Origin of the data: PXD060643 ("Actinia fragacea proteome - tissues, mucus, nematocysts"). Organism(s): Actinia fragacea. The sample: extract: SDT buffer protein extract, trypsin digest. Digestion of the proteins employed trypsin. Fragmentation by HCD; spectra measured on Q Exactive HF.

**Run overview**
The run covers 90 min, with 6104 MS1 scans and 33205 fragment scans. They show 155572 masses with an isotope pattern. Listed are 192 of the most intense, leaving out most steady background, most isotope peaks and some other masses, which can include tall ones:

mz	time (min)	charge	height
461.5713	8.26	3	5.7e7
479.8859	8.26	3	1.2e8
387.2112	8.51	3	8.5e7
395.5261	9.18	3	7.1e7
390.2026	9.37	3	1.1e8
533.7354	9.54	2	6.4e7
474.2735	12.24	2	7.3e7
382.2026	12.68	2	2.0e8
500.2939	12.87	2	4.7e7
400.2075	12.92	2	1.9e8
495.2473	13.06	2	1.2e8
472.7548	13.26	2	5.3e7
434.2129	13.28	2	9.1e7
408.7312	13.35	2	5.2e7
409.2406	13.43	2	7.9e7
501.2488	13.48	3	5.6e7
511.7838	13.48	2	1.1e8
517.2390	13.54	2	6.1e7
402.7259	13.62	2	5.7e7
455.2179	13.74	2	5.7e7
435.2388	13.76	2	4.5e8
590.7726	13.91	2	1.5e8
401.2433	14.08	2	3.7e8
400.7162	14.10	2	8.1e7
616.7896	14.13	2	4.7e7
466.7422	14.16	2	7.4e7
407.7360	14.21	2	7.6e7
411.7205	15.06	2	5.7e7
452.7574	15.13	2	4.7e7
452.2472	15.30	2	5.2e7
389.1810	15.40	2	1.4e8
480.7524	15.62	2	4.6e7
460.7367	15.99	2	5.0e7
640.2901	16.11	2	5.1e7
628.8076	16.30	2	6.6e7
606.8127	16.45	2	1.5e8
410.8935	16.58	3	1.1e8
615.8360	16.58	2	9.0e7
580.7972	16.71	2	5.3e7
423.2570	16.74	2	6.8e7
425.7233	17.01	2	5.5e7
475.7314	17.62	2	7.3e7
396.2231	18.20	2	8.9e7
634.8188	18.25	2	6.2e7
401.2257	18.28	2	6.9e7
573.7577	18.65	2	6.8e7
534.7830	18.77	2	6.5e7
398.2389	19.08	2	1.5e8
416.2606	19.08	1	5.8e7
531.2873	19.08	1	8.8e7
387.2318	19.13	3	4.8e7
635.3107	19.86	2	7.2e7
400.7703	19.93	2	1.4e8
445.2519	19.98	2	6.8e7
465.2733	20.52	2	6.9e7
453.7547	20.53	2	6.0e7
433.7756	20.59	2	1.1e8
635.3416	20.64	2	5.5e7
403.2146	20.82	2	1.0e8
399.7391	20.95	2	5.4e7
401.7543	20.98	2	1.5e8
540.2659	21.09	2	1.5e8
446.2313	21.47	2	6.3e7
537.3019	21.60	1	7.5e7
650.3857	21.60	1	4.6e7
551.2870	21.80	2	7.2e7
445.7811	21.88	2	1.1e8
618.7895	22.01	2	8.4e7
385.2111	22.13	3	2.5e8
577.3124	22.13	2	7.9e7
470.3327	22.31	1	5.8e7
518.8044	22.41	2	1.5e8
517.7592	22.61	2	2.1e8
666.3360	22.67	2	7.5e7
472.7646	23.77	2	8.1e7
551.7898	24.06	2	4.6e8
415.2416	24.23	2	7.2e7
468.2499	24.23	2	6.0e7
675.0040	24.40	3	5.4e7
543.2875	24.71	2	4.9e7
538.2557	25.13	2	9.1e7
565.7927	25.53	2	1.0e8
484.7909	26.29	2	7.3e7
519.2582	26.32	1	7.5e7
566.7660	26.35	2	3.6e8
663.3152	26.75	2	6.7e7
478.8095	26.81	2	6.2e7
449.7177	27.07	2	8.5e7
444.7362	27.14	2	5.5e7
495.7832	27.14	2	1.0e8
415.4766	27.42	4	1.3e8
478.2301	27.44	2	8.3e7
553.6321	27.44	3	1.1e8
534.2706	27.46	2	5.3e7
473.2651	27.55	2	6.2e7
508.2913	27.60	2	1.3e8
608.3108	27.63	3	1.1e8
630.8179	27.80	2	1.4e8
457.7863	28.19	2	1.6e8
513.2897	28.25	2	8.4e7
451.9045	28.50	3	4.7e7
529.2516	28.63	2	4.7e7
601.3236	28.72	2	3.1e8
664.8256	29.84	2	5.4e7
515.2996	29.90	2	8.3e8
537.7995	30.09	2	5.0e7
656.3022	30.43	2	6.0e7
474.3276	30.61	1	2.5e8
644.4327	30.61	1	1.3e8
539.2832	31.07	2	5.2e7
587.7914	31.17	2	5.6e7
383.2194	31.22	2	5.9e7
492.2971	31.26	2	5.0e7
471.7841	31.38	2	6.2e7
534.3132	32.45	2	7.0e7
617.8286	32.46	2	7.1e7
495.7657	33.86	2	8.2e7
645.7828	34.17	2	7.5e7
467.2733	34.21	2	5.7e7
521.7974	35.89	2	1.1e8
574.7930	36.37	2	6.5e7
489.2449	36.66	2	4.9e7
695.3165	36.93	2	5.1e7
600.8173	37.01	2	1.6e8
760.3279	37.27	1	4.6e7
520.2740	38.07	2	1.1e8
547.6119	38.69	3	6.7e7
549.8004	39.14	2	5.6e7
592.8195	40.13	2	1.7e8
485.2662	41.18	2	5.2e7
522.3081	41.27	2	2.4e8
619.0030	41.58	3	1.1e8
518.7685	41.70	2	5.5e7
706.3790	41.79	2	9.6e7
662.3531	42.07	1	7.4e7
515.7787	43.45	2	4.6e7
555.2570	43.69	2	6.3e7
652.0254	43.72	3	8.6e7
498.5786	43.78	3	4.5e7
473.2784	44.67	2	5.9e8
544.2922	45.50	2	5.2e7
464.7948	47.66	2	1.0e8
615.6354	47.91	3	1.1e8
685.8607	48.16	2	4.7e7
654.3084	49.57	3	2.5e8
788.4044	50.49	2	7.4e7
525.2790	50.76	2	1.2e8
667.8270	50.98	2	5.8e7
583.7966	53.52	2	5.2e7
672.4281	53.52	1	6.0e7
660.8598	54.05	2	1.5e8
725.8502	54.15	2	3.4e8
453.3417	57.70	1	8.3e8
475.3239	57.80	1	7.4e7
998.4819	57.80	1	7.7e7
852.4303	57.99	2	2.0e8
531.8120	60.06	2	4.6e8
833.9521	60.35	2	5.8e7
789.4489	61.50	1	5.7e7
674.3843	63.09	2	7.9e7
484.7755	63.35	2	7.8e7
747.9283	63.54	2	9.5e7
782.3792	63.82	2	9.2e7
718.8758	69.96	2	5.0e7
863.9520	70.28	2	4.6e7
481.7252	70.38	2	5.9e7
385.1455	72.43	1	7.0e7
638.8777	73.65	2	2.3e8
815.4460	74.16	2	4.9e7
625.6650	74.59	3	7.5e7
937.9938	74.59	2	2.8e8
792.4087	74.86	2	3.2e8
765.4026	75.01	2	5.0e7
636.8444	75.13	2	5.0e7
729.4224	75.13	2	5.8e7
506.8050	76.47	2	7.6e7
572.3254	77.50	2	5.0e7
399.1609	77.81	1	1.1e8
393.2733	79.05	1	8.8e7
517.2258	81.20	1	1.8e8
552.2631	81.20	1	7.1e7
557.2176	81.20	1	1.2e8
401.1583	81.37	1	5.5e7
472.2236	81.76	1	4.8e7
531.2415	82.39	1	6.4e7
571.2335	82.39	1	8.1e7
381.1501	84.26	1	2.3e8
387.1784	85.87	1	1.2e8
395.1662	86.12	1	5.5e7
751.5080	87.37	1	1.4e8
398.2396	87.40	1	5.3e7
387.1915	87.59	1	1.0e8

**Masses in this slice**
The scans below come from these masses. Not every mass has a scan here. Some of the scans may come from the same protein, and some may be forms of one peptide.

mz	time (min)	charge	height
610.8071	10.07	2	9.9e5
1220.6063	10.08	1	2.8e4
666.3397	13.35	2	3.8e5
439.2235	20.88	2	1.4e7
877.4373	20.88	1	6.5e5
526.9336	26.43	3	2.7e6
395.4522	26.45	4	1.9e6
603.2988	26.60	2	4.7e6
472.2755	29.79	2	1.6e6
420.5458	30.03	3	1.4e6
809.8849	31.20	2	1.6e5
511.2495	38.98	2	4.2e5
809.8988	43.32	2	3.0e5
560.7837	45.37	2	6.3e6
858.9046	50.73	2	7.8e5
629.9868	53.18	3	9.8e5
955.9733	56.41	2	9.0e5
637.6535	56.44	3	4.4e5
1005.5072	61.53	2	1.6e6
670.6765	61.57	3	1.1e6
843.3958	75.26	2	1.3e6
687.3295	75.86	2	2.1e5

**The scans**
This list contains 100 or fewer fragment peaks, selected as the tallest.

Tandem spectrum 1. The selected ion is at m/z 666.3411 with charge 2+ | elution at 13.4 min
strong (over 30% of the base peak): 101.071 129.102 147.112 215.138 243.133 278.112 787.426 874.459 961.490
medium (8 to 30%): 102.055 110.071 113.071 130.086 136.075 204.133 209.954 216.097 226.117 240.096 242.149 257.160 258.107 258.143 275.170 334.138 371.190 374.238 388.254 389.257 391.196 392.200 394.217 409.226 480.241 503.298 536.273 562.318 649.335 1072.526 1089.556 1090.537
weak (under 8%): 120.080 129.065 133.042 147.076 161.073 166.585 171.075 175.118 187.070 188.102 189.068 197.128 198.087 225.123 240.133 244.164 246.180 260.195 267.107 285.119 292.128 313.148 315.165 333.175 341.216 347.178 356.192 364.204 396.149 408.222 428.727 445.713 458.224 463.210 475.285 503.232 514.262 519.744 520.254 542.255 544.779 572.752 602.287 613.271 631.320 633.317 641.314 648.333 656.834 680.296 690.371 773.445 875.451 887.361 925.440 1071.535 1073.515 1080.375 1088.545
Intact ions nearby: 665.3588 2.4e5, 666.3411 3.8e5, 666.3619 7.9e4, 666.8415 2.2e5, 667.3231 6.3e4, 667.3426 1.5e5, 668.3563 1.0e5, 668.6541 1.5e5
Ion assignments: 147.11 [y1 +K], 246.18 [y2 +V], 374.24 [y4 +GA], 475.29 [y5 +T], 562.32 [y6 +S], 690.37 [y7 +Q], 787.43 [y8 +P], 394.22 [y8^2], 874.46 [y9 +S], 961.49 [y10 +S], 1089.56 [y11 +Q], 243.13 [b2 +LE], 371.19 [b3 +Q], 458.22 [b4 +S], 129.10 [y1-H2O], 130.09 [y1-NH3], 428.73 [y9-H2O^2], 1071.54 [y11-H2O], 1072.53 [y11-NH3], 536.27 [y11-H2O^2], 225.12 [b2-H2O], 215.14 [a2], 129.07 [internal GA], 188.10 [internal QS-CO], 198.09 [internal QS-H2O], 216.10 [internal QS], 226.12 [internal PQ], 240.10 [internal EQ-H2O], 258.11 [internal EQ], 313.15 [internal SPQ], 542.26 [internal PQSTGA], 101.07 [imm(Q)], 102.06 [imm(E)]
ID: LEQSSPQSTGAVK
Certainty: confident, 99%
From: Ras-related protein Rab-8A-like (LOC116300906, A0A6P8IGA4, Actinia tenebrosa)

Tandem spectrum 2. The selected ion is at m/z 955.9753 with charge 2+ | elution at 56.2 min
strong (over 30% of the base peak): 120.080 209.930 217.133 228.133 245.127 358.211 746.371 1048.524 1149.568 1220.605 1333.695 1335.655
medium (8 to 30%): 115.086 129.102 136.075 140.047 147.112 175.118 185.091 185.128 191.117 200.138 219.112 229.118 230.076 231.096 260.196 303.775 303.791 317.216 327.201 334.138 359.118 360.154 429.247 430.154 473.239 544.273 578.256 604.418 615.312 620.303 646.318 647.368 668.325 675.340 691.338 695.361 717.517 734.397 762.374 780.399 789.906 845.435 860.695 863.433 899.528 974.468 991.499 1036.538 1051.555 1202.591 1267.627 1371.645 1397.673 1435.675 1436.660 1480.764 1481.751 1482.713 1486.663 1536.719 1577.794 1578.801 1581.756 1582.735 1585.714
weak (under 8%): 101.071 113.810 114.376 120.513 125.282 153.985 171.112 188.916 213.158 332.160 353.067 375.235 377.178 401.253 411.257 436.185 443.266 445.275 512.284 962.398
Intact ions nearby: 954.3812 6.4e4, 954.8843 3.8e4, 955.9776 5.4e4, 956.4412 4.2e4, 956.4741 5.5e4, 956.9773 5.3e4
Ion assignments: 147.11 [y1 +K], 260.20 [y2 +L], 317.22 [y3 +G], 445.28 [y4 +Q], 647.37 [y6 +TT], 734.40 [y7 +S], 991.50 [y9 +QE], 1149.57 [y11 +TG], 1220.61 [y12 +A], 1333.70 [y13 +L], 1480.76 [y14 +F], 1577.79 [y15 +P], 219.11 [b2 +AF], 334.14 [b3 +D], 578.26 [b5 +PF], 691.34 [b6 +L], 762.37 [b7 +A], 863.43 [b8 +T], 129.10 [y1-H2O], 845.44 [y8-H2O], 974.47 [y9-NH3], 1202.59 [y12-H2O], 780.40 [y15-H2O^2], 191.12 [a2], 358.21 [internal PFL], 360.15 [internal FDP], 429.25 [internal PFLA], 473.24 [internal DPFL], 101.07 [imm(Q)], 120.08 [imm(F)], 1578.80 [y15+i]
ID: AFDPFLATGQESTTQGLK
Certainty: confident, 99%
From: Uncharacterized protein LOC116290232 (LOC116290232, A0A6P8H9G2, Actinia tenebrosa)

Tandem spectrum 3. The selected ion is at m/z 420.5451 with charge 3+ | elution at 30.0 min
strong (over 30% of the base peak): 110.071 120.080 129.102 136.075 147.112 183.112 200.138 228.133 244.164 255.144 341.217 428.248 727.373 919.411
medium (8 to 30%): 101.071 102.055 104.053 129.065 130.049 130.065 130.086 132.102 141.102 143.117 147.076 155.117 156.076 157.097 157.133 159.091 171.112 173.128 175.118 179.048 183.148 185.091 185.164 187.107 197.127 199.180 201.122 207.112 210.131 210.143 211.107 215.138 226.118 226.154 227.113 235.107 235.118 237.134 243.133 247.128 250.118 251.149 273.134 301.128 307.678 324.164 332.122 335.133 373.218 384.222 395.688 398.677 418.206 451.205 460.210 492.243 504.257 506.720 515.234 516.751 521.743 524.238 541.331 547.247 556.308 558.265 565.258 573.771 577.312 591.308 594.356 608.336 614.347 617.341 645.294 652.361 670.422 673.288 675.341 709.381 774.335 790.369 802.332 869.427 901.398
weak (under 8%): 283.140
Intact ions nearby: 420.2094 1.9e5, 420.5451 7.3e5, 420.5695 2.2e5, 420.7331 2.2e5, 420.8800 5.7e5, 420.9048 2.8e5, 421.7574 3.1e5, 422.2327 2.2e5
Ion assignments: 255.14 [y2 +HV], 418.21 [y3 +Y], 547.25 [y4 +E], 675.34 [y5 +K], 790.37 [y6 +D], 395.69 [y6^2], 919.41 [y7 +E], 460.21 [y7^2], 516.75 [y8^2 +L], 573.77 [y9^2 +N], 228.13 [b2 +IN], 341.22 [b3 +L], 237.13 [y2-H2O], 901.40 [y7-H2O], 451.21 [y7-H2O^2], 565.26 [y9-NH3^2], 211.11 [b2-NH3], 200.14 [a2], 558.27 [internal KEYH], 102.06 [imm(E)], 110.07 [imm(H)], 136.08 [imm(Y)]
ID: INLEDKEYHV
Certainty: confident, 99%
From: 10 kDa heat shock protein, mitochondrial (LOC116296732, A0A6P8I6K1, Actinia tenebrosa)

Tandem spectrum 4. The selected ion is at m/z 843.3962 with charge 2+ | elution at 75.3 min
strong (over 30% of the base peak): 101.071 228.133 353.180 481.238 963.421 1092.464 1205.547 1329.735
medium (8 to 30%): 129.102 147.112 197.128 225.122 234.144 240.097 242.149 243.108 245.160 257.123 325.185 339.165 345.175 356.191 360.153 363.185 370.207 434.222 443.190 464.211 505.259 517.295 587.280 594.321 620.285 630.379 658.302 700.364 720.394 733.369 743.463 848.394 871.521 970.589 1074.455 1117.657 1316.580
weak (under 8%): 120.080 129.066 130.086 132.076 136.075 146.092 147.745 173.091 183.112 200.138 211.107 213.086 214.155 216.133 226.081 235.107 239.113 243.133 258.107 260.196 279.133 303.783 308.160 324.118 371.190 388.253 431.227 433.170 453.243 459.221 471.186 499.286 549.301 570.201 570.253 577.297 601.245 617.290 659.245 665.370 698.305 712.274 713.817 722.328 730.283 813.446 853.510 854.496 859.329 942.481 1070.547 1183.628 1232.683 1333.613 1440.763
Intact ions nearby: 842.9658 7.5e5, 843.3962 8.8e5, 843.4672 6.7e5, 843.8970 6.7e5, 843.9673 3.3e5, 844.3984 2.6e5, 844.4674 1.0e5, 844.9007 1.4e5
Ion assignments: 147.11 [y1 +K], 234.14 [y2 +S], 363.19 [y3 +E], 434.22 [y4 +A], 505.26 [y5 +A], 620.29 [y6 +D], 733.37 [y7 +L], 848.39 [y8 +D], 963.42 [y9 +D], 1092.46 [y10 +E], 1205.55 [y11 +L], 1333.61 [y12 +Q], 225.12 [b2 +[Gln->pyro-Glu]-QL], 353.18 [b3 +Q], 481.24 [b4 +Q], 594.32 [b5 +L], 129.10 [y1-H2O], 130.09 [y1-NH3], 216.13 [y2-H2O], 345.18 [y3-H2O], 1074.46 [y10-H2O], 1316.58 [y12-NH3], 658.30 [y12-H2O^2], 722.33 [y13-H2O^2], 464.21 [b4-NH3], 577.30 [b5-NH3], 197.13 [a2], 325.19 [a3], 453.24 [a4], 214.16 [internal LQ-CO], 242.15 [internal LQ], 243.13 [internal LE], 257.12 [internal QQ], 258.11 [internal DAA], 370.21 [internal LQQ], 371.19 [internal QLE], 101.07 [imm(Q)]
ID: [Gln->pyro-Glu]-QLQQLEDDLDAAESK
Certainty: confident, 99%
From: Tropomyosin-like (LOC116303629, A0A6P8IPS3, Actinia tenebrosa)

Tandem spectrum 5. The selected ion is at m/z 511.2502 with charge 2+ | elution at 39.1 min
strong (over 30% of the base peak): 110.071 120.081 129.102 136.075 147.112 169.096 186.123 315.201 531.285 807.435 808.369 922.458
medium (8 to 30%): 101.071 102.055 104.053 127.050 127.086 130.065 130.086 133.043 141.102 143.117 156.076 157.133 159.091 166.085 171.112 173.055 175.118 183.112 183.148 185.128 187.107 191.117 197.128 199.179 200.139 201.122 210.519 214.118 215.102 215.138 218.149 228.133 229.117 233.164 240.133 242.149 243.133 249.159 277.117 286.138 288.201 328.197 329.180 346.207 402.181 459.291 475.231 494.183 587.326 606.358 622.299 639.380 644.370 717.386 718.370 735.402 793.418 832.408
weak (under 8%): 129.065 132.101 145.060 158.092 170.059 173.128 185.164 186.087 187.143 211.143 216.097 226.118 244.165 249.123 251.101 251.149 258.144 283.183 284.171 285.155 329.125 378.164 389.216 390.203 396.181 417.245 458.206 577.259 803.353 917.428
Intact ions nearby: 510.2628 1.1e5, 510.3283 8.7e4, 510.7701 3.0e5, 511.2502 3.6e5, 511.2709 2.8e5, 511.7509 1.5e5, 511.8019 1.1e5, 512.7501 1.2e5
Ion assignments: 147.11 [y1 +K], 218.15 [y2 +A], 315.20 [y3 +P], 475.23 [y4 +C[Carbamidomethyl]], 622.30 [y5 +F], 214.12 [b2 +NV], 129.10 [y1-H2O], 130.09 [y1-NH3], 200.14 [y2-H2O], 201.12 [y2-NH3], 458.21 [y4-NH3], 396.18 [y6-NH3^2], 186.12 [a2], 329.13 [internal C[Carbamidomethyl]PA], 494.18 [internal WFC[Carbamidomethyl]], 120.08 [imm(F)], 133.04 [imm(C(cam))], 159.09 [imm(W)]
ID: NVWFC[Carbamidomethyl]PAK
Certainty: confident, 99%
From: Uncharacterized protein LOC116290232 (LOC116290232, A0A6P8H9G2, Actinia tenebrosa)

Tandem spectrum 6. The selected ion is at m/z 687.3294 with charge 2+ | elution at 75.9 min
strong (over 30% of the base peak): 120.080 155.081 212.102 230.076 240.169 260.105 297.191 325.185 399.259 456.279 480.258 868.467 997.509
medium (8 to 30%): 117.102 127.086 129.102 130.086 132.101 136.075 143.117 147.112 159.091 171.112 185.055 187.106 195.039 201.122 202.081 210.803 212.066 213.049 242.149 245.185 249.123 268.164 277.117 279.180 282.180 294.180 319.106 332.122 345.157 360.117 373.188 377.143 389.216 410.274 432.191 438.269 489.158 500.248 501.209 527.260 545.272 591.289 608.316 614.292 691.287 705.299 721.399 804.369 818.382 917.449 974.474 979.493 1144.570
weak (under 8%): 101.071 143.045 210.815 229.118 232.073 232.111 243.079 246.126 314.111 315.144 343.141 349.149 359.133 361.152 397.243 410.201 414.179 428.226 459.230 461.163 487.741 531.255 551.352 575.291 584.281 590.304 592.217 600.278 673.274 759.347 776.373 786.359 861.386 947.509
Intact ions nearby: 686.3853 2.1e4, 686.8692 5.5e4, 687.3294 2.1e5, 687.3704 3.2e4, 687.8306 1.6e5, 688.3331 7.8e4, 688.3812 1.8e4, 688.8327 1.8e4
Ion assignments: 147.11 [y1 +K], 294.18 [y2 +F], 480.26 [y3 +W], 608.32 [y4 +Q], 721.40 [y5 +L], 868.47 [y6 +F], 997.51 [y7 +E], 1144.57 [y8 +F], 230.08 [b2 +DN], 377.14 [b3 +F], 129.10 [y1-H2O], 130.09 [y1-NH3], 590.30 [y4-H2O], 591.29 [y4-NH3], 979.49 [y7-H2O], 212.07 [b2-H2O], 213.05 [b2-NH3], 359.13 [b3-H2O], 360.12 [b3-NH3], 489.16 [b4-NH3], 202.08 [a2], 349.15 [a3], 389.22 [internal FLQ], 428.23 [internal LQW], 575.29 [internal FLQW], 101.07 [imm(Q)], 120.08 [imm(F)], 159.09 [imm(W)]
ID: DNFEFLQWFK
Certainty: confident, 99%
From: Microtubule-associated protein RP/EB family member 1-like (LOC116288783, A0A6P8H7L8, Actinia tenebrosa)

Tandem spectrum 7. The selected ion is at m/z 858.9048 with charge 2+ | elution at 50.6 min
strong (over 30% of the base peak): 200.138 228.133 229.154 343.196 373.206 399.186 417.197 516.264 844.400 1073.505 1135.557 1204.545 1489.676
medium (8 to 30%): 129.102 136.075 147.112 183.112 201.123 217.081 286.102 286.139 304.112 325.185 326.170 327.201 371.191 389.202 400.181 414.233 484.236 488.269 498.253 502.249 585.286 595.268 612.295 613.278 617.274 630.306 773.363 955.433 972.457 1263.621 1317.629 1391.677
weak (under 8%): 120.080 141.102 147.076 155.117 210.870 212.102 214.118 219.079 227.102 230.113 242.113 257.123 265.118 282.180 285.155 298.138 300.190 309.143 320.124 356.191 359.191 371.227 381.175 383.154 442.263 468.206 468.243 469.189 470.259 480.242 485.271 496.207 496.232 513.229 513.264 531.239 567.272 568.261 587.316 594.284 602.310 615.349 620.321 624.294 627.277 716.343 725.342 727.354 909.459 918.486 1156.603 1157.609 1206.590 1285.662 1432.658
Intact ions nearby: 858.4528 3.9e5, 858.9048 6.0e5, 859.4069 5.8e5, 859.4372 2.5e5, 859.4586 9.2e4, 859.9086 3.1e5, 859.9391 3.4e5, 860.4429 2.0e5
Ion assignments: 147.11 [y1 +K], 373.21 [y3 +PE], 502.25 [y4 +E], 617.27 [y5 +D], 716.34 [y6 +V], 773.36 [y7 +G], 844.40 [y8 +A], 972.46 [y9 +Q], 1073.51 [y10 +T], 1204.55 [y11 +M], 1317.63 [y12 +L], 1432.66 [y13 +D], 1489.68 [y14 +G], 228.13 [b2 +NI], 285.16 [b3 +G], 400.18 [b4 +D], 513.26 [b5 +L], 129.10 [y1-H2O], 484.24 [y4-H2O], 955.43 [y9-NH3], 383.15 [b4-NH3], 627.28 [b6-NH3], 200.14 [a2], 485.27 [a5], 257.12 [internal QAG], 286.14 [internal IGD], 356.19 [internal QAGV]
ID: NIGDLMTQAGVDEPEK
Certainty: confident, 99%
From: Heat shock factor-binding protein 1 (LOC116299072, A0A6P8ICN9, Actinia tenebrosa)

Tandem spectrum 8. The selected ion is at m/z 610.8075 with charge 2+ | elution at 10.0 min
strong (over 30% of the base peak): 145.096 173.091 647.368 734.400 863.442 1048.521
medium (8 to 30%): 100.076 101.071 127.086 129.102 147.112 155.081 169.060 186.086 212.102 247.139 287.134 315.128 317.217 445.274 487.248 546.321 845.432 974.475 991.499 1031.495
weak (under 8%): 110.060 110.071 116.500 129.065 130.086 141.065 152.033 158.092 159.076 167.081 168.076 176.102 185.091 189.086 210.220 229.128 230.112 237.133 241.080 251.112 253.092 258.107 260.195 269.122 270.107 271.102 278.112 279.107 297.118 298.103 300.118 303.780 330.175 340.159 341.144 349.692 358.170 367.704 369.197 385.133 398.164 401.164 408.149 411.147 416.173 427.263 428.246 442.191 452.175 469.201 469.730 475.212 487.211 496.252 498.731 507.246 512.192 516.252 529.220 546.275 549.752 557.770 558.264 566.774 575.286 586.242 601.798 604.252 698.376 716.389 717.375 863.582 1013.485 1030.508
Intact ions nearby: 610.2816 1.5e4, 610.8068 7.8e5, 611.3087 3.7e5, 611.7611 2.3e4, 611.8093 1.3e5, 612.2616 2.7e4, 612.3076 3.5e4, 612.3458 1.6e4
Against scan 2, the neutral mass is about 690.34 Da lighter. Recurring here: that scan's y1, y2, y3, y4, y6, y7 and y9. Shifted by that mass: that scan's b8 to 173.09 (b2 here).
Ion assignments: 147.11 [y1 +K], 260.20 [y2 +L], 317.22 [y3 +G], 445.27 [y4 +Q], 546.32 [y5 +T], 647.37 [y6 +T], 734.40 [y7 +S], 367.70 [y7^2], 863.44 [y8 +E], 991.50 [y9 +Q], 496.25 [y9^2], 1048.52 [y10 +G], 575.29 [y11^2 +T], 173.09 [b2 +AT], 230.11 [b3 +G], 358.17 [b4 +Q], 487.21 [b5 +E], 129.10 [y1-H2O], 130.09 [y1-NH3], 427.26 [y4-H2O], 428.25 [y4-NH3], 716.39 [y7-H2O], 717.38 [y7-NH3], 845.43 [y8-H2O], 974.48 [y9-NH3], 487.25 [y9-H2O^2], 1030.51 [y10-H2O], 1031.50 [y10-NH3], 516.25 [y10-NH3^2], 566.77 [y11-NH3^2], 155.08 [b2-H2O], 212.10 [b3-H2O], 340.16 [b4-H2O], 341.14 [b4-NH3], 469.20 [b5-H2O], 145.10 [a2], 330.18 [a4], 601.80 [precursor-H2O^2], 141.07 [internal TG-H2O], 158.09 [internal GQ-CO], 159.08 [internal TG], 186.09 [internal GQ], 189.09 [internal ST], 258.11 [internal QE], 269.12 [internal TGQ-H2O], 287.13 [internal TGQ], 297.12 [internal GQE-H2O], 315.13 [internal GQE], 416.17 [internal TGQE], 101.07 [imm(Q)]
ID: ATGQESTTQGLK
Certainty: confident, 99%
From: Uncharacterized protein LOC116290232 (LOC116290232, A0A6P8H9G2, Actinia tenebrosa)

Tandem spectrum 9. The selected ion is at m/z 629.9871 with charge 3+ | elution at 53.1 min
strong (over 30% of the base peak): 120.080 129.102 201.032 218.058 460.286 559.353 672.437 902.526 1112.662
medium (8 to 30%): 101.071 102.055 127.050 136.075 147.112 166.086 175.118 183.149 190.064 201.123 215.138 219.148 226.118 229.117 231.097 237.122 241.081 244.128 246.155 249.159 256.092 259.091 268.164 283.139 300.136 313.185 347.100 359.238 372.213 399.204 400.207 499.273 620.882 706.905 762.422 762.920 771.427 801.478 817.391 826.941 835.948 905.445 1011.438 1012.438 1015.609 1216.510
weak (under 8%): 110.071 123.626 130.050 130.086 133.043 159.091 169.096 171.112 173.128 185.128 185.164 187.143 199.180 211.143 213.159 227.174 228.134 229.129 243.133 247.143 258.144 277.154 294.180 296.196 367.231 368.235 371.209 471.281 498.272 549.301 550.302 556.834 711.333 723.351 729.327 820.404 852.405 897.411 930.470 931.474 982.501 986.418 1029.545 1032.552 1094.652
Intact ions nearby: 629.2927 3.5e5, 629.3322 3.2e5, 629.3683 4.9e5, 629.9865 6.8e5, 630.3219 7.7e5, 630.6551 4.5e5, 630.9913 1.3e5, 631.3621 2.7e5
Ion assignments: 175.12 [y1 +R], 246.16 [y2 +A], 359.24 [y3 +L], 460.29 [y4 +T], 559.35 [y5 +V], 672.44 [y6 +L], 801.48 [y7 +E], 902.53 [y8 +T], 1015.61 [y9 +L], 1112.66 [y10 +P], 556.83 [y10^2], 620.88 [y11^2 +K], 706.91 [y13^2 +GD], 771.43 [y14^2 +E], 835.95 [y15^2 +E], 218.06 [b2 +GC[Carbamidomethyl]], 347.10 [b3 +E], 986.42 [b9], 1216.51 [b11 +TE], 229.13 [y2-NH3], 1094.65 [y10-H2O], 762.42 [y14-H2O^2], 762.92 [y14-NH3^2], 826.94 [y15-H2O^2], 190.06 [a2], 173.13 [internal VT-CO], 183.15 [internal PL-CO], 185.13 [internal LA], 185.16 [internal LV-CO], 187.14 [internal LT-CO], 201.12 [internal VT], 211.14 [internal PL], 213.16 [internal LV], 215.14 [internal LT], 231.10 [internal TE], 241.08 [internal EE-H2O], 243.13 [internal EL], 244.13 [internal DK], 259.09 [internal EE], 102.06 [imm(E)], 133.04 [imm(C(cam))]
ID: GC[Carbamidomethyl]EEGDKPLTELVTLAR
Certainty: confident, 99%
From: Uncharacterized protein LOC116307658 (LOC116307658, A0A6P8J2H8, Actinia tenebrosa)

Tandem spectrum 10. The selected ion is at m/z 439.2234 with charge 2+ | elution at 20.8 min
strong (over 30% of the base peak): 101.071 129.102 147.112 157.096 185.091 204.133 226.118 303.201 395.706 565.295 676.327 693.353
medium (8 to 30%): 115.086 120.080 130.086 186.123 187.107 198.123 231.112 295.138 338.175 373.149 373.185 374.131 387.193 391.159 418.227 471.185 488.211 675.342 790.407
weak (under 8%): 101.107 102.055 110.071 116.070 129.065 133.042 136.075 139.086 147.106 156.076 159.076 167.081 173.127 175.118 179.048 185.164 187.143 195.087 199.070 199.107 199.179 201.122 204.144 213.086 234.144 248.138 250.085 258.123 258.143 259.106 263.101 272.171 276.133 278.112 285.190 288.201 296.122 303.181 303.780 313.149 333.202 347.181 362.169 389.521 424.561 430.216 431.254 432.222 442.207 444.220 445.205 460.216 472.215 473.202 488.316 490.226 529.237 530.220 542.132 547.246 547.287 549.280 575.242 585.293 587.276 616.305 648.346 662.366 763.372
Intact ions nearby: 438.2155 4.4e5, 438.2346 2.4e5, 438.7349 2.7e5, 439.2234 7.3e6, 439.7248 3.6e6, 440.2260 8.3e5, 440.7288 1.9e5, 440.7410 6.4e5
Ion assignments: 147.11 [y1 +K], 204.13 [y2 +G], 303.20 [y3 +V], 418.23 [y4 +D], 565.30 [y5 +F], 693.35 [y6 +Q], 347.18 [y6^2], 790.41 [y7 +P], 395.71 [y7^2], 185.09 [b2 +SP], 313.15 [b3 +Q], 460.22 [b4 +F], 575.24 [b5 +D], 129.10 [y1-H2O], 130.09 [y1-NH3], 186.12 [y2-H2O], 187.11 [y2-NH3], 285.19 [y3-H2O], 547.29 [y5-H2O], 675.34 [y6-H2O], 676.33 [y6-NH3], 338.18 [y6-H2O^2], 387.19 [y7-NH3^2], 167.08 [b2-H2O], 295.14 [b3-H2O], 296.12 [b3-NH3], 442.21 [b4-H2O], 157.10 [a2], 432.22 [a4], 547.25 [a5], 430.22 [precursor-H2O^2], 198.12 [internal PQ-CO], 226.12 [internal PQ], 248.14 [internal QF-CO], 263.10 [internal FD], 276.13 [internal QF], 362.17 [internal FDV], 373.19 [internal PQF], 391.16 [internal QFD], 488.21 [internal PQFD], 490.23 [internal QFDV], 587.28 [internal PQFDV], 101.07 [imm(Q)], 101.11 [imm(K)], 120.08 [imm(F)]
ID: SPQFDVGK
Certainty: confident, 99%
From: Uncharacterized protein LOC116290232 (LOC116290232, A0A6P8H9G2, Actinia tenebrosa)

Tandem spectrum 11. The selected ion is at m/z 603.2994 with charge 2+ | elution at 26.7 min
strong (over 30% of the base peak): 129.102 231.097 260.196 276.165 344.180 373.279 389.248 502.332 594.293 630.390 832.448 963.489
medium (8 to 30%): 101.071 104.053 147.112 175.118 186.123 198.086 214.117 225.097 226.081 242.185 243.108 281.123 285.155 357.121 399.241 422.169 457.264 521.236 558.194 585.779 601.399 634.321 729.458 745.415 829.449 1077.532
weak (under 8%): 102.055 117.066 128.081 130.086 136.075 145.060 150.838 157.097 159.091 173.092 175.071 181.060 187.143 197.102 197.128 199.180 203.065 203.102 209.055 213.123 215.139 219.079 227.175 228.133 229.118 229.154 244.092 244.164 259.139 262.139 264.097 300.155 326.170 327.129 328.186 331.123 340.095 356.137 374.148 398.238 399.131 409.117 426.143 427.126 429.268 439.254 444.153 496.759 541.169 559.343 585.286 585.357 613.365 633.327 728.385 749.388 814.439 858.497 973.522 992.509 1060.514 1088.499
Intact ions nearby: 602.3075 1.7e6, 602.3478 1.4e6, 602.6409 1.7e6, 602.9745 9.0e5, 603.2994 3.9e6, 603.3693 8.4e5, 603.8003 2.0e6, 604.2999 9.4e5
Ion assignments: 175.12 [y1 +R], 276.17 [y2 +T], 389.25 [y3 +I], 502.33 [y4 +I], 630.39 [y5 +Q], 745.42 [y6 +D], 832.45 [y7 +S], 963.49 [y8 +M], 1077.53 [y9 +N], 243.11 [b2 +QN], 374.15 [b3 +M], 259.14 [y2-NH3], 613.37 [y5-NH3], 728.39 [y6-NH3], 814.44 [y7-H2O], 1060.51 [y9-NH3], 225.10 [b2-H2O], 226.08 [b2-NH3], 356.14 [b3-H2O], 357.12 [b3-NH3], 444.15 [b4-NH3], 558.19 [b5-H2O], 101.07 [a1], 594.29 [precursor-H2O^2], 175.07 [internal SD-CO], 187.14 [internal IT-CO], 197.13 [internal IT-H2O], 199.18 [internal II-CO], 203.07 [internal SD], 215.14 [internal IT], 219.08 [internal MS], 227.18 [internal II], 244.09 [internal DQ], 331.12 [internal SDQ], 104.05 [imm(M)]
ID: QNMSDQIITR
Certainty: confident, 99%
From: Heat shock factor-binding protein 1 (LOC116299072, A0A6P8ICN9, Actinia tenebrosa)

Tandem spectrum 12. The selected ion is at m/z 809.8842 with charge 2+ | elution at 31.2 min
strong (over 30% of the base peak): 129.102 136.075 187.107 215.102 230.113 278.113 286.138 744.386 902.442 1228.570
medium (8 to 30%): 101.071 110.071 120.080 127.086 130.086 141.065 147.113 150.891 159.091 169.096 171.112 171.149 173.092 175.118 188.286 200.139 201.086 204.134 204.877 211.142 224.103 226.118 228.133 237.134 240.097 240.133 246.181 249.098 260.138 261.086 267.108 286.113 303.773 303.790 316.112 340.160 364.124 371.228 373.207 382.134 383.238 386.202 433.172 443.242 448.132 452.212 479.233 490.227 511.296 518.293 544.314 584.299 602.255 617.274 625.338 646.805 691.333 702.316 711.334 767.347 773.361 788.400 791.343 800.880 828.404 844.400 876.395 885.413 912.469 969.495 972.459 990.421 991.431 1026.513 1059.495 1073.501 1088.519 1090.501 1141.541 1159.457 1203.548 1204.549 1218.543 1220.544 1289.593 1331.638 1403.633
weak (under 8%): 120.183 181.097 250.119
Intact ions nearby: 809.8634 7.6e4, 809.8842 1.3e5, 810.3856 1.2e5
Relative to scan 7, the neutral mass is about 98.04 Da lighter. Shared peaks include that scan's y1, y3, y5, y7, y8, y9 and y10.
Ion assignments: 147.11 [y1 +K], 373.21 [y3 +PE], 617.27 [y5 +DE], 773.36 [y7 +GV], 844.40 [y8 +A], 972.46 [y9 +Q], 1073.50 [y10 +T], 1220.54 [y11 +M[Oxidation]], 171.11 [b2 +IG], 286.14 [b3 +D], 129.10 [y1-H2O], 130.09 [y1-NH3], 602.26 [y11-NH3^2], 885.41 [b9-H2O], 800.88 [precursor-H2O^2], 101.07 [imm(Q)]
ID: IGDLM[Oxidation]TQAGVDEPEK
Certainty: confident, 99%
From: Heat shock factor-binding protein 1 (LOC116299072, A0A6P8ICN9, Actinia tenebrosa)

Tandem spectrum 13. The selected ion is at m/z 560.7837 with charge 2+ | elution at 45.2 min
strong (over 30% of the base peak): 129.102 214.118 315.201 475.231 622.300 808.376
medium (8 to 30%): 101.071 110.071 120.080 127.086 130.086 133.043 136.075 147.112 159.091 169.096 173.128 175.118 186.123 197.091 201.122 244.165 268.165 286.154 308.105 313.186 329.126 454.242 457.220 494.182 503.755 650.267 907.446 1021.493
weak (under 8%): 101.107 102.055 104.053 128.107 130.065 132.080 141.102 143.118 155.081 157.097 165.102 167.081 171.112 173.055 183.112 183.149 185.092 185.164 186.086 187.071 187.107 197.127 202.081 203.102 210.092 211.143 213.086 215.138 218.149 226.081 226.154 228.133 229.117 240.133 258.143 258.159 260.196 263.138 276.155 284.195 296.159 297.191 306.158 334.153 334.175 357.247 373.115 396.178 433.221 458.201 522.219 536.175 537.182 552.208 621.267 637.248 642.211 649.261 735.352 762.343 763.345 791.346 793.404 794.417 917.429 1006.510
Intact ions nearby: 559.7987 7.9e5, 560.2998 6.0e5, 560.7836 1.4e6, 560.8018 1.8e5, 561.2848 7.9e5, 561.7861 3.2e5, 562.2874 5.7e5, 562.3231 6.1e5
Against scan 5, this peptide measures about 99.07 Da heavier. The peaks in common include that scan's y1, y2, y3, y4 and y5. Moved by the same mass: that scan's b2 to 313.19 (b3 here).
Ion assignments: 147.11 [y1 +K], 218.15 [y2 +A], 315.20 [y3 +P], 475.23 [y4 +C[Carbamidomethyl]], 622.30 [y5 +F], 808.38 [y6 +W], 907.45 [y7 +V], 1021.49 [y8 +N], 214.12 [b2 +VN], 313.19 [b3 +V], 129.10 [y1-H2O], 130.09 [y1-NH3], 201.12 [y2-NH3], 297.19 [y3-H2O], 457.22 [y4-H2O], 458.20 [y4-NH3], 791.35 [y6-NH3], 396.18 [y6-NH3^2], 197.09 [b2-NH3], 296.16 [b3-NH3], 186.12 [a2], 141.10 [internal PA-CO], 169.10 [internal PA], 258.16 [internal VW-CO], 286.15 [internal VW], 306.16 [internal WF-CO], 308.11 [internal FC[Carbamidomethyl]], 329.13 [internal C[Carbamidomethyl]PA], 334.15 [internal WF], 433.22 [internal VWF], 494.18 [internal WFC[Carbamidomethyl]], 101.11 [imm(K)], 120.08 [imm(F)], 133.04 [imm(C(cam))], 159.09 [imm(W)]
ID: VNVWFC[Carbamidomethyl]PAK
Certainty: confident, 99%
From: Uncharacterized protein LOC116290232 (LOC116290232, A0A6P8H9G2, Actinia tenebrosa)

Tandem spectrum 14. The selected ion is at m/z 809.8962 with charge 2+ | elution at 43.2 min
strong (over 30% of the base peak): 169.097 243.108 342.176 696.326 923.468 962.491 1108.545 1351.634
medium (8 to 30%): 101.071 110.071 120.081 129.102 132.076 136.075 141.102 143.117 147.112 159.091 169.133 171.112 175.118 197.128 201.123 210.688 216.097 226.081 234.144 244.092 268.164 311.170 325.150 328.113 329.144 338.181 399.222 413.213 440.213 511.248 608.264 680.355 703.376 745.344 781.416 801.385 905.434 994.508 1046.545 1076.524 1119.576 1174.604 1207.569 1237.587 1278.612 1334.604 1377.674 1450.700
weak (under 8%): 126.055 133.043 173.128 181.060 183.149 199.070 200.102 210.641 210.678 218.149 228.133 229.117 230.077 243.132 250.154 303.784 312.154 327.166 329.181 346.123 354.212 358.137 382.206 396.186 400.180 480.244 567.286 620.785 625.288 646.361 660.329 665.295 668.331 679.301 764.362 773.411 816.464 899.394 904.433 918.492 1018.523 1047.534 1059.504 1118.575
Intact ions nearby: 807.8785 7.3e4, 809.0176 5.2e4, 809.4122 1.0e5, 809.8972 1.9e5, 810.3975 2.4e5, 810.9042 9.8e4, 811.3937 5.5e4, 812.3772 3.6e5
Ion assignments: 175.12 [y1 +R], 338.18 [y2 +Y], 923.47 [y7], 994.51 [y8 +A], 1108.55 [y9 +N], 1237.59 [y10 +E], 1351.63 [y11 +N], 1450.70 [y12 +V], 169.10 [b2 +AP], 268.16 [b3 +V], 382.21 [b4 +N], 511.25 [b5 +E], 625.29 [b6 +N], 696.33 [b7 +A], 1334.60 [y11-NH3], 250.15 [b3-H2O], 608.26 [b6-NH3], 679.30 [b7-NH3], 141.10 [a2], 354.21 [a4], 668.33 [a7], 801.39 [precursor-NH3^2], 311.17 [internal PVN], 358.14 [internal NEN], 440.21 [internal PVNE], 120.08 [imm(F)], 136.08 [imm(Y)]
ID: APVNENAPNFNIYR
Certainty: possible, 50%
Lower-ranked matches: APVNENAPNFNLYR (possible, 50%)
The sequence fits with Ile and with Leu.
From: Uncharacterized protein LOC116297069 isoform X1 (LOC116297069, A0A6P8I040, Actinia tenebrosa)

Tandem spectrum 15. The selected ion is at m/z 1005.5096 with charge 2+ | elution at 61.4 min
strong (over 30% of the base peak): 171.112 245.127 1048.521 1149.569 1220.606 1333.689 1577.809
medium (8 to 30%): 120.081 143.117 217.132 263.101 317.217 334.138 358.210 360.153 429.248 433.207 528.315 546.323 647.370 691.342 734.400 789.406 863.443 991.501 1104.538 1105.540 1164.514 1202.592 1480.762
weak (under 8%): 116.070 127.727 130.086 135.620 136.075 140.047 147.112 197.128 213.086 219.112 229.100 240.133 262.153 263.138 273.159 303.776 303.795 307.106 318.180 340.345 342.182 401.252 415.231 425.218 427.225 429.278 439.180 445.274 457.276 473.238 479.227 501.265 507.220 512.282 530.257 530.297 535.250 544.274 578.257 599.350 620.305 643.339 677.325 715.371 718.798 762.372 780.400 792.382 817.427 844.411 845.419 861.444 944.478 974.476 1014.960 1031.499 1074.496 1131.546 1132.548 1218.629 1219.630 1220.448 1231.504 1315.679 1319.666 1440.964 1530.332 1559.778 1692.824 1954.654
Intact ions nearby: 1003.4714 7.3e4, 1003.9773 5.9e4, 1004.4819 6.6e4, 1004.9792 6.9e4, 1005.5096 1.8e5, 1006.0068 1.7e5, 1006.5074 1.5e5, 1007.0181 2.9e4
Against scan 2, the neutral mass is about 99.07 Da heavier. The peaks in common include scan 2's y6, y7, y9, y11, y12, y13, y14 and y15. Shifted by that mass: that scan's b2 to 318.18 (b3 here), b3 to 433.21 (b4 here), b5 to 677.33 (b6 here), b7 to 861.44 (b8 here).
Ion assignments: 147.11 [y1 +K], 317.22 [y3 +GL], 445.27 [y4 +Q], 546.32 [y5 +T], 647.37 [y6 +T], 734.40 [y7 +S], 863.44 [y8 +E], 991.50 [y9 +Q], 1048.52 [y10 +G], 1149.57 [y11 +T], 1220.61 [y12 +A], 1333.69 [y13 +L], 1480.76 [y14 +F], 1577.81 [y15 +P], 789.41 [y15^2], 1692.82 [y16 +D], 171.11 [b2 +VA], 318.18 [b3 +F], 433.21 [b4 +D], 530.26 [b5 +P], 677.33 [b6 +F], 861.44 [b8 +LA], 130.09 [y1-NH3], 528.32 [y5-H2O], 974.48 [y9-NH3], 1031.50 [y10-NH3], 1132.55 [y11-NH3], 1202.59 [y12-H2O], 1315.68 [y13-H2O], 780.40 [y15-H2O^2], 944.48 [b9-H2O], 143.12 [a2], 213.09 [internal DP], 217.13 [internal PF-CO], 219.11 [internal AF], 245.13 [internal PF], 263.10 [internal FD], 334.14 [internal AFD], 358.21 [internal PFL], 360.15 [internal FDP], 429.25 [internal PFLA], 473.24 [internal DPFL], 507.22 [internal FDPF], 530.30 [internal PFLAT], 120.08 [imm(F)]
ID: VAFDPFLATGQESTTQGLK
Certainty: confident, 99%
From: Uncharacterized protein LOC116290232 (LOC116290232, A0A6P8H9G2, Actinia tenebrosa)

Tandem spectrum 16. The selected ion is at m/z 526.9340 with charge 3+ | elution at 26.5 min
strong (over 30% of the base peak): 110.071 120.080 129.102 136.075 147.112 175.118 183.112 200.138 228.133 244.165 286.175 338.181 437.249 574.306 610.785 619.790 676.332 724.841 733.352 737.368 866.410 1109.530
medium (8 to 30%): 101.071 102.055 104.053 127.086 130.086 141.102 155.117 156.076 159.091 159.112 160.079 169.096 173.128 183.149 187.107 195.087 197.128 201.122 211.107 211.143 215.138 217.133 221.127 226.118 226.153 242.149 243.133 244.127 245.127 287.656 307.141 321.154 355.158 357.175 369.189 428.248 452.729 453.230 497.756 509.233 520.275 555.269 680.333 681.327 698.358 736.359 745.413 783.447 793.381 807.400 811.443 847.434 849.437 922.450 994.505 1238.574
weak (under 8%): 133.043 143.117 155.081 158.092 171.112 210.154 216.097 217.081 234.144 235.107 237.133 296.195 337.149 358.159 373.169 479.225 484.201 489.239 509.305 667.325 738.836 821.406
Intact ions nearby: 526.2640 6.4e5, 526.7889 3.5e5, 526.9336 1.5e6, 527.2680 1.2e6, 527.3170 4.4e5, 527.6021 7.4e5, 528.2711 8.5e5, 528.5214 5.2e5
Compared with scan 3, this peptide measures about 319.17 Da heavier. Shared peaks include scan 3's b2. Shifted by that mass: scan 3's y2 to 574.31 (y4 here), y3 to 737.37 (y5 here), y4 to 866.41 (y6 here), y5 to 994.51 (y7 here), y6 to 1109.53 (y8 here).
Ion assignments: 175.12 [y1 +R], 338.18 [y2 +Y], 437.25 [y3 +V], 574.31 [y4 +H], 287.66 [y4^2], 737.37 [y5 +Y], 369.19 [y5^2], 866.41 [y6 +E], 994.51 [y7 +K], 497.76 [y7^2], 1109.53 [y8 +D], 555.27 [y8^2], 1238.57 [y9 +E], 619.79 [y9^2], 676.33 [y10^2 +L], 733.35 [y11^2 +N], 228.13 [b2 +IN], 158.09 [y1-NH3], 321.15 [y2-NH3], 489.24 [y7-NH3^2], 610.79 [y9-H2O^2], 667.33 [y10-H2O^2], 724.84 [y11-NH3^2], 211.11 [b2-NH3], 453.23 [b4-NH3], 200.14 [a2], 215.14 [internal LE-CO], 237.13 [internal HV], 243.13 [internal LE], 244.13 [internal DK], 355.16 [internal EDK-H2O], 357.18 [internal NLE], 358.16 [internal LED], 373.17 [internal EDK], 102.06 [imm(E)], 110.07 [imm(H)], 136.08 [imm(Y)]
ID: INLEDKEYHVYR
Certainty: confident, 99%
From: 10 kDa heat shock protein, mitochondrial (LOC116296732, A0A6P8I6K1, Actinia tenebrosa)

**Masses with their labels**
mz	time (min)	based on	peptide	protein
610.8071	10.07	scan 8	ATGQESTTQGLK	Uncharacterized protein LOC116290232 (A0A6P8H9G2)
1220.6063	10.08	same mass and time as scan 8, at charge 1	ATGQESTTQGLK	Uncharacterized protein LOC116290232 (A0A6P8H9G2)
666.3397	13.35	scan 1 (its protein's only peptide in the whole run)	LEQSSPQSTGAVK	Ras-related protein Rab-8A-like (A0A6P8IGA4) (rests on one peptide)
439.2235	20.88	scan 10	SPQFDVGK	Uncharacterized protein LOC116290232 (A0A6P8H9G2)
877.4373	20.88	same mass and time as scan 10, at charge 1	SPQFDVGK	Uncharacterized protein LOC116290232 (A0A6P8H9G2)
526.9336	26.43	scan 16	INLEDKEYHVYR	10 kDa heat shock protein, mitochondrial (A0A6P8I6K1)
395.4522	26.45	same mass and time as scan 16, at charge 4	INLEDKEYHVYR	10 kDa heat shock protein, mitochondrial (A0A6P8I6K1)
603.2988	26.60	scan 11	QNMSDQIITR	Heat shock factor-binding protein 1 (A0A6P8ICN9)
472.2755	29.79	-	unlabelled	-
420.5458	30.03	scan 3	INLEDKEYHV	10 kDa heat shock protein, mitochondrial (A0A6P8I6K1)
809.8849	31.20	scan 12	IGDLM[Oxidation]TQAGVDEPEK	Heat shock factor-binding protein 1 (A0A6P8ICN9)
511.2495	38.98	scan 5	NVWFC[Carbamidomethyl]PAK	Uncharacterized protein LOC116290232 (A0A6P8H9G2)
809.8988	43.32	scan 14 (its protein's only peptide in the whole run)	APVNENAPNFNIYR (I or L uncertain)	Uncharacterized protein LOC116297069 isoform X1 (A0A6P8I040) (rests on one peptide)
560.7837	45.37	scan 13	VNVWFC[Carbamidomethyl]PAK	Uncharacterized protein LOC116290232 (A0A6P8H9G2)
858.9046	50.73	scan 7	NIGDLMTQAGVDEPEK	Heat shock factor-binding protein 1 (A0A6P8ICN9)
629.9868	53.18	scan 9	GC[Carbamidomethyl]EEGDKPLTELVTLAR	Uncharacterized protein LOC116307658 (A0A6P8J2H8)
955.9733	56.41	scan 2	AFDPFLATGQESTTQGLK	Uncharacterized protein LOC116290232 (A0A6P8H9G2)
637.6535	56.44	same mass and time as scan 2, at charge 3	AFDPFLATGQESTTQGLK	Uncharacterized protein LOC116290232 (A0A6P8H9G2)
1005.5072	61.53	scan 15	VAFDPFLATGQESTTQGLK	Uncharacterized protein LOC116290232 (A0A6P8H9G2)
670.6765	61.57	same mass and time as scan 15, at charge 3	VAFDPFLATGQESTTQGLK	Uncharacterized protein LOC116290232 (A0A6P8H9G2)
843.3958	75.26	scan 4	[Gln->pyro-Glu]-QLQQLEDDLDAAESK	Tropomyosin-like (A0A6P8IPS3)
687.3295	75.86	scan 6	DNFEFLQWFK	Microtubule-associated protein RP/EB family member 1-like (A0A6P8H7L8)

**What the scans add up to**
- Scans 2, 5, 8, 10, 13 and 15: 6 peptides of Uncharacterized protein LOC116290232 (LOC116290232, A0A6P8H9G2, Actinia tenebrosa). These scans cover residues 110-136 and 142-150 of its 236 residues.
- Scans 3 and 16: 2 peptides of 10 kDa heat shock protein, mitochondrial (LOC116296732, A0A6P8I6K1, Actinia tenebrosa). These scans cover residues 80-91 of its 101 residues.
- Scans 7, 11 and 12: 3 peptides of Heat shock factor-binding protein 1 (LOC116299072, A0A6P8ICN9, Actinia tenebrosa). These scans cover residues 36-45 and 59-74 of its 74 residues.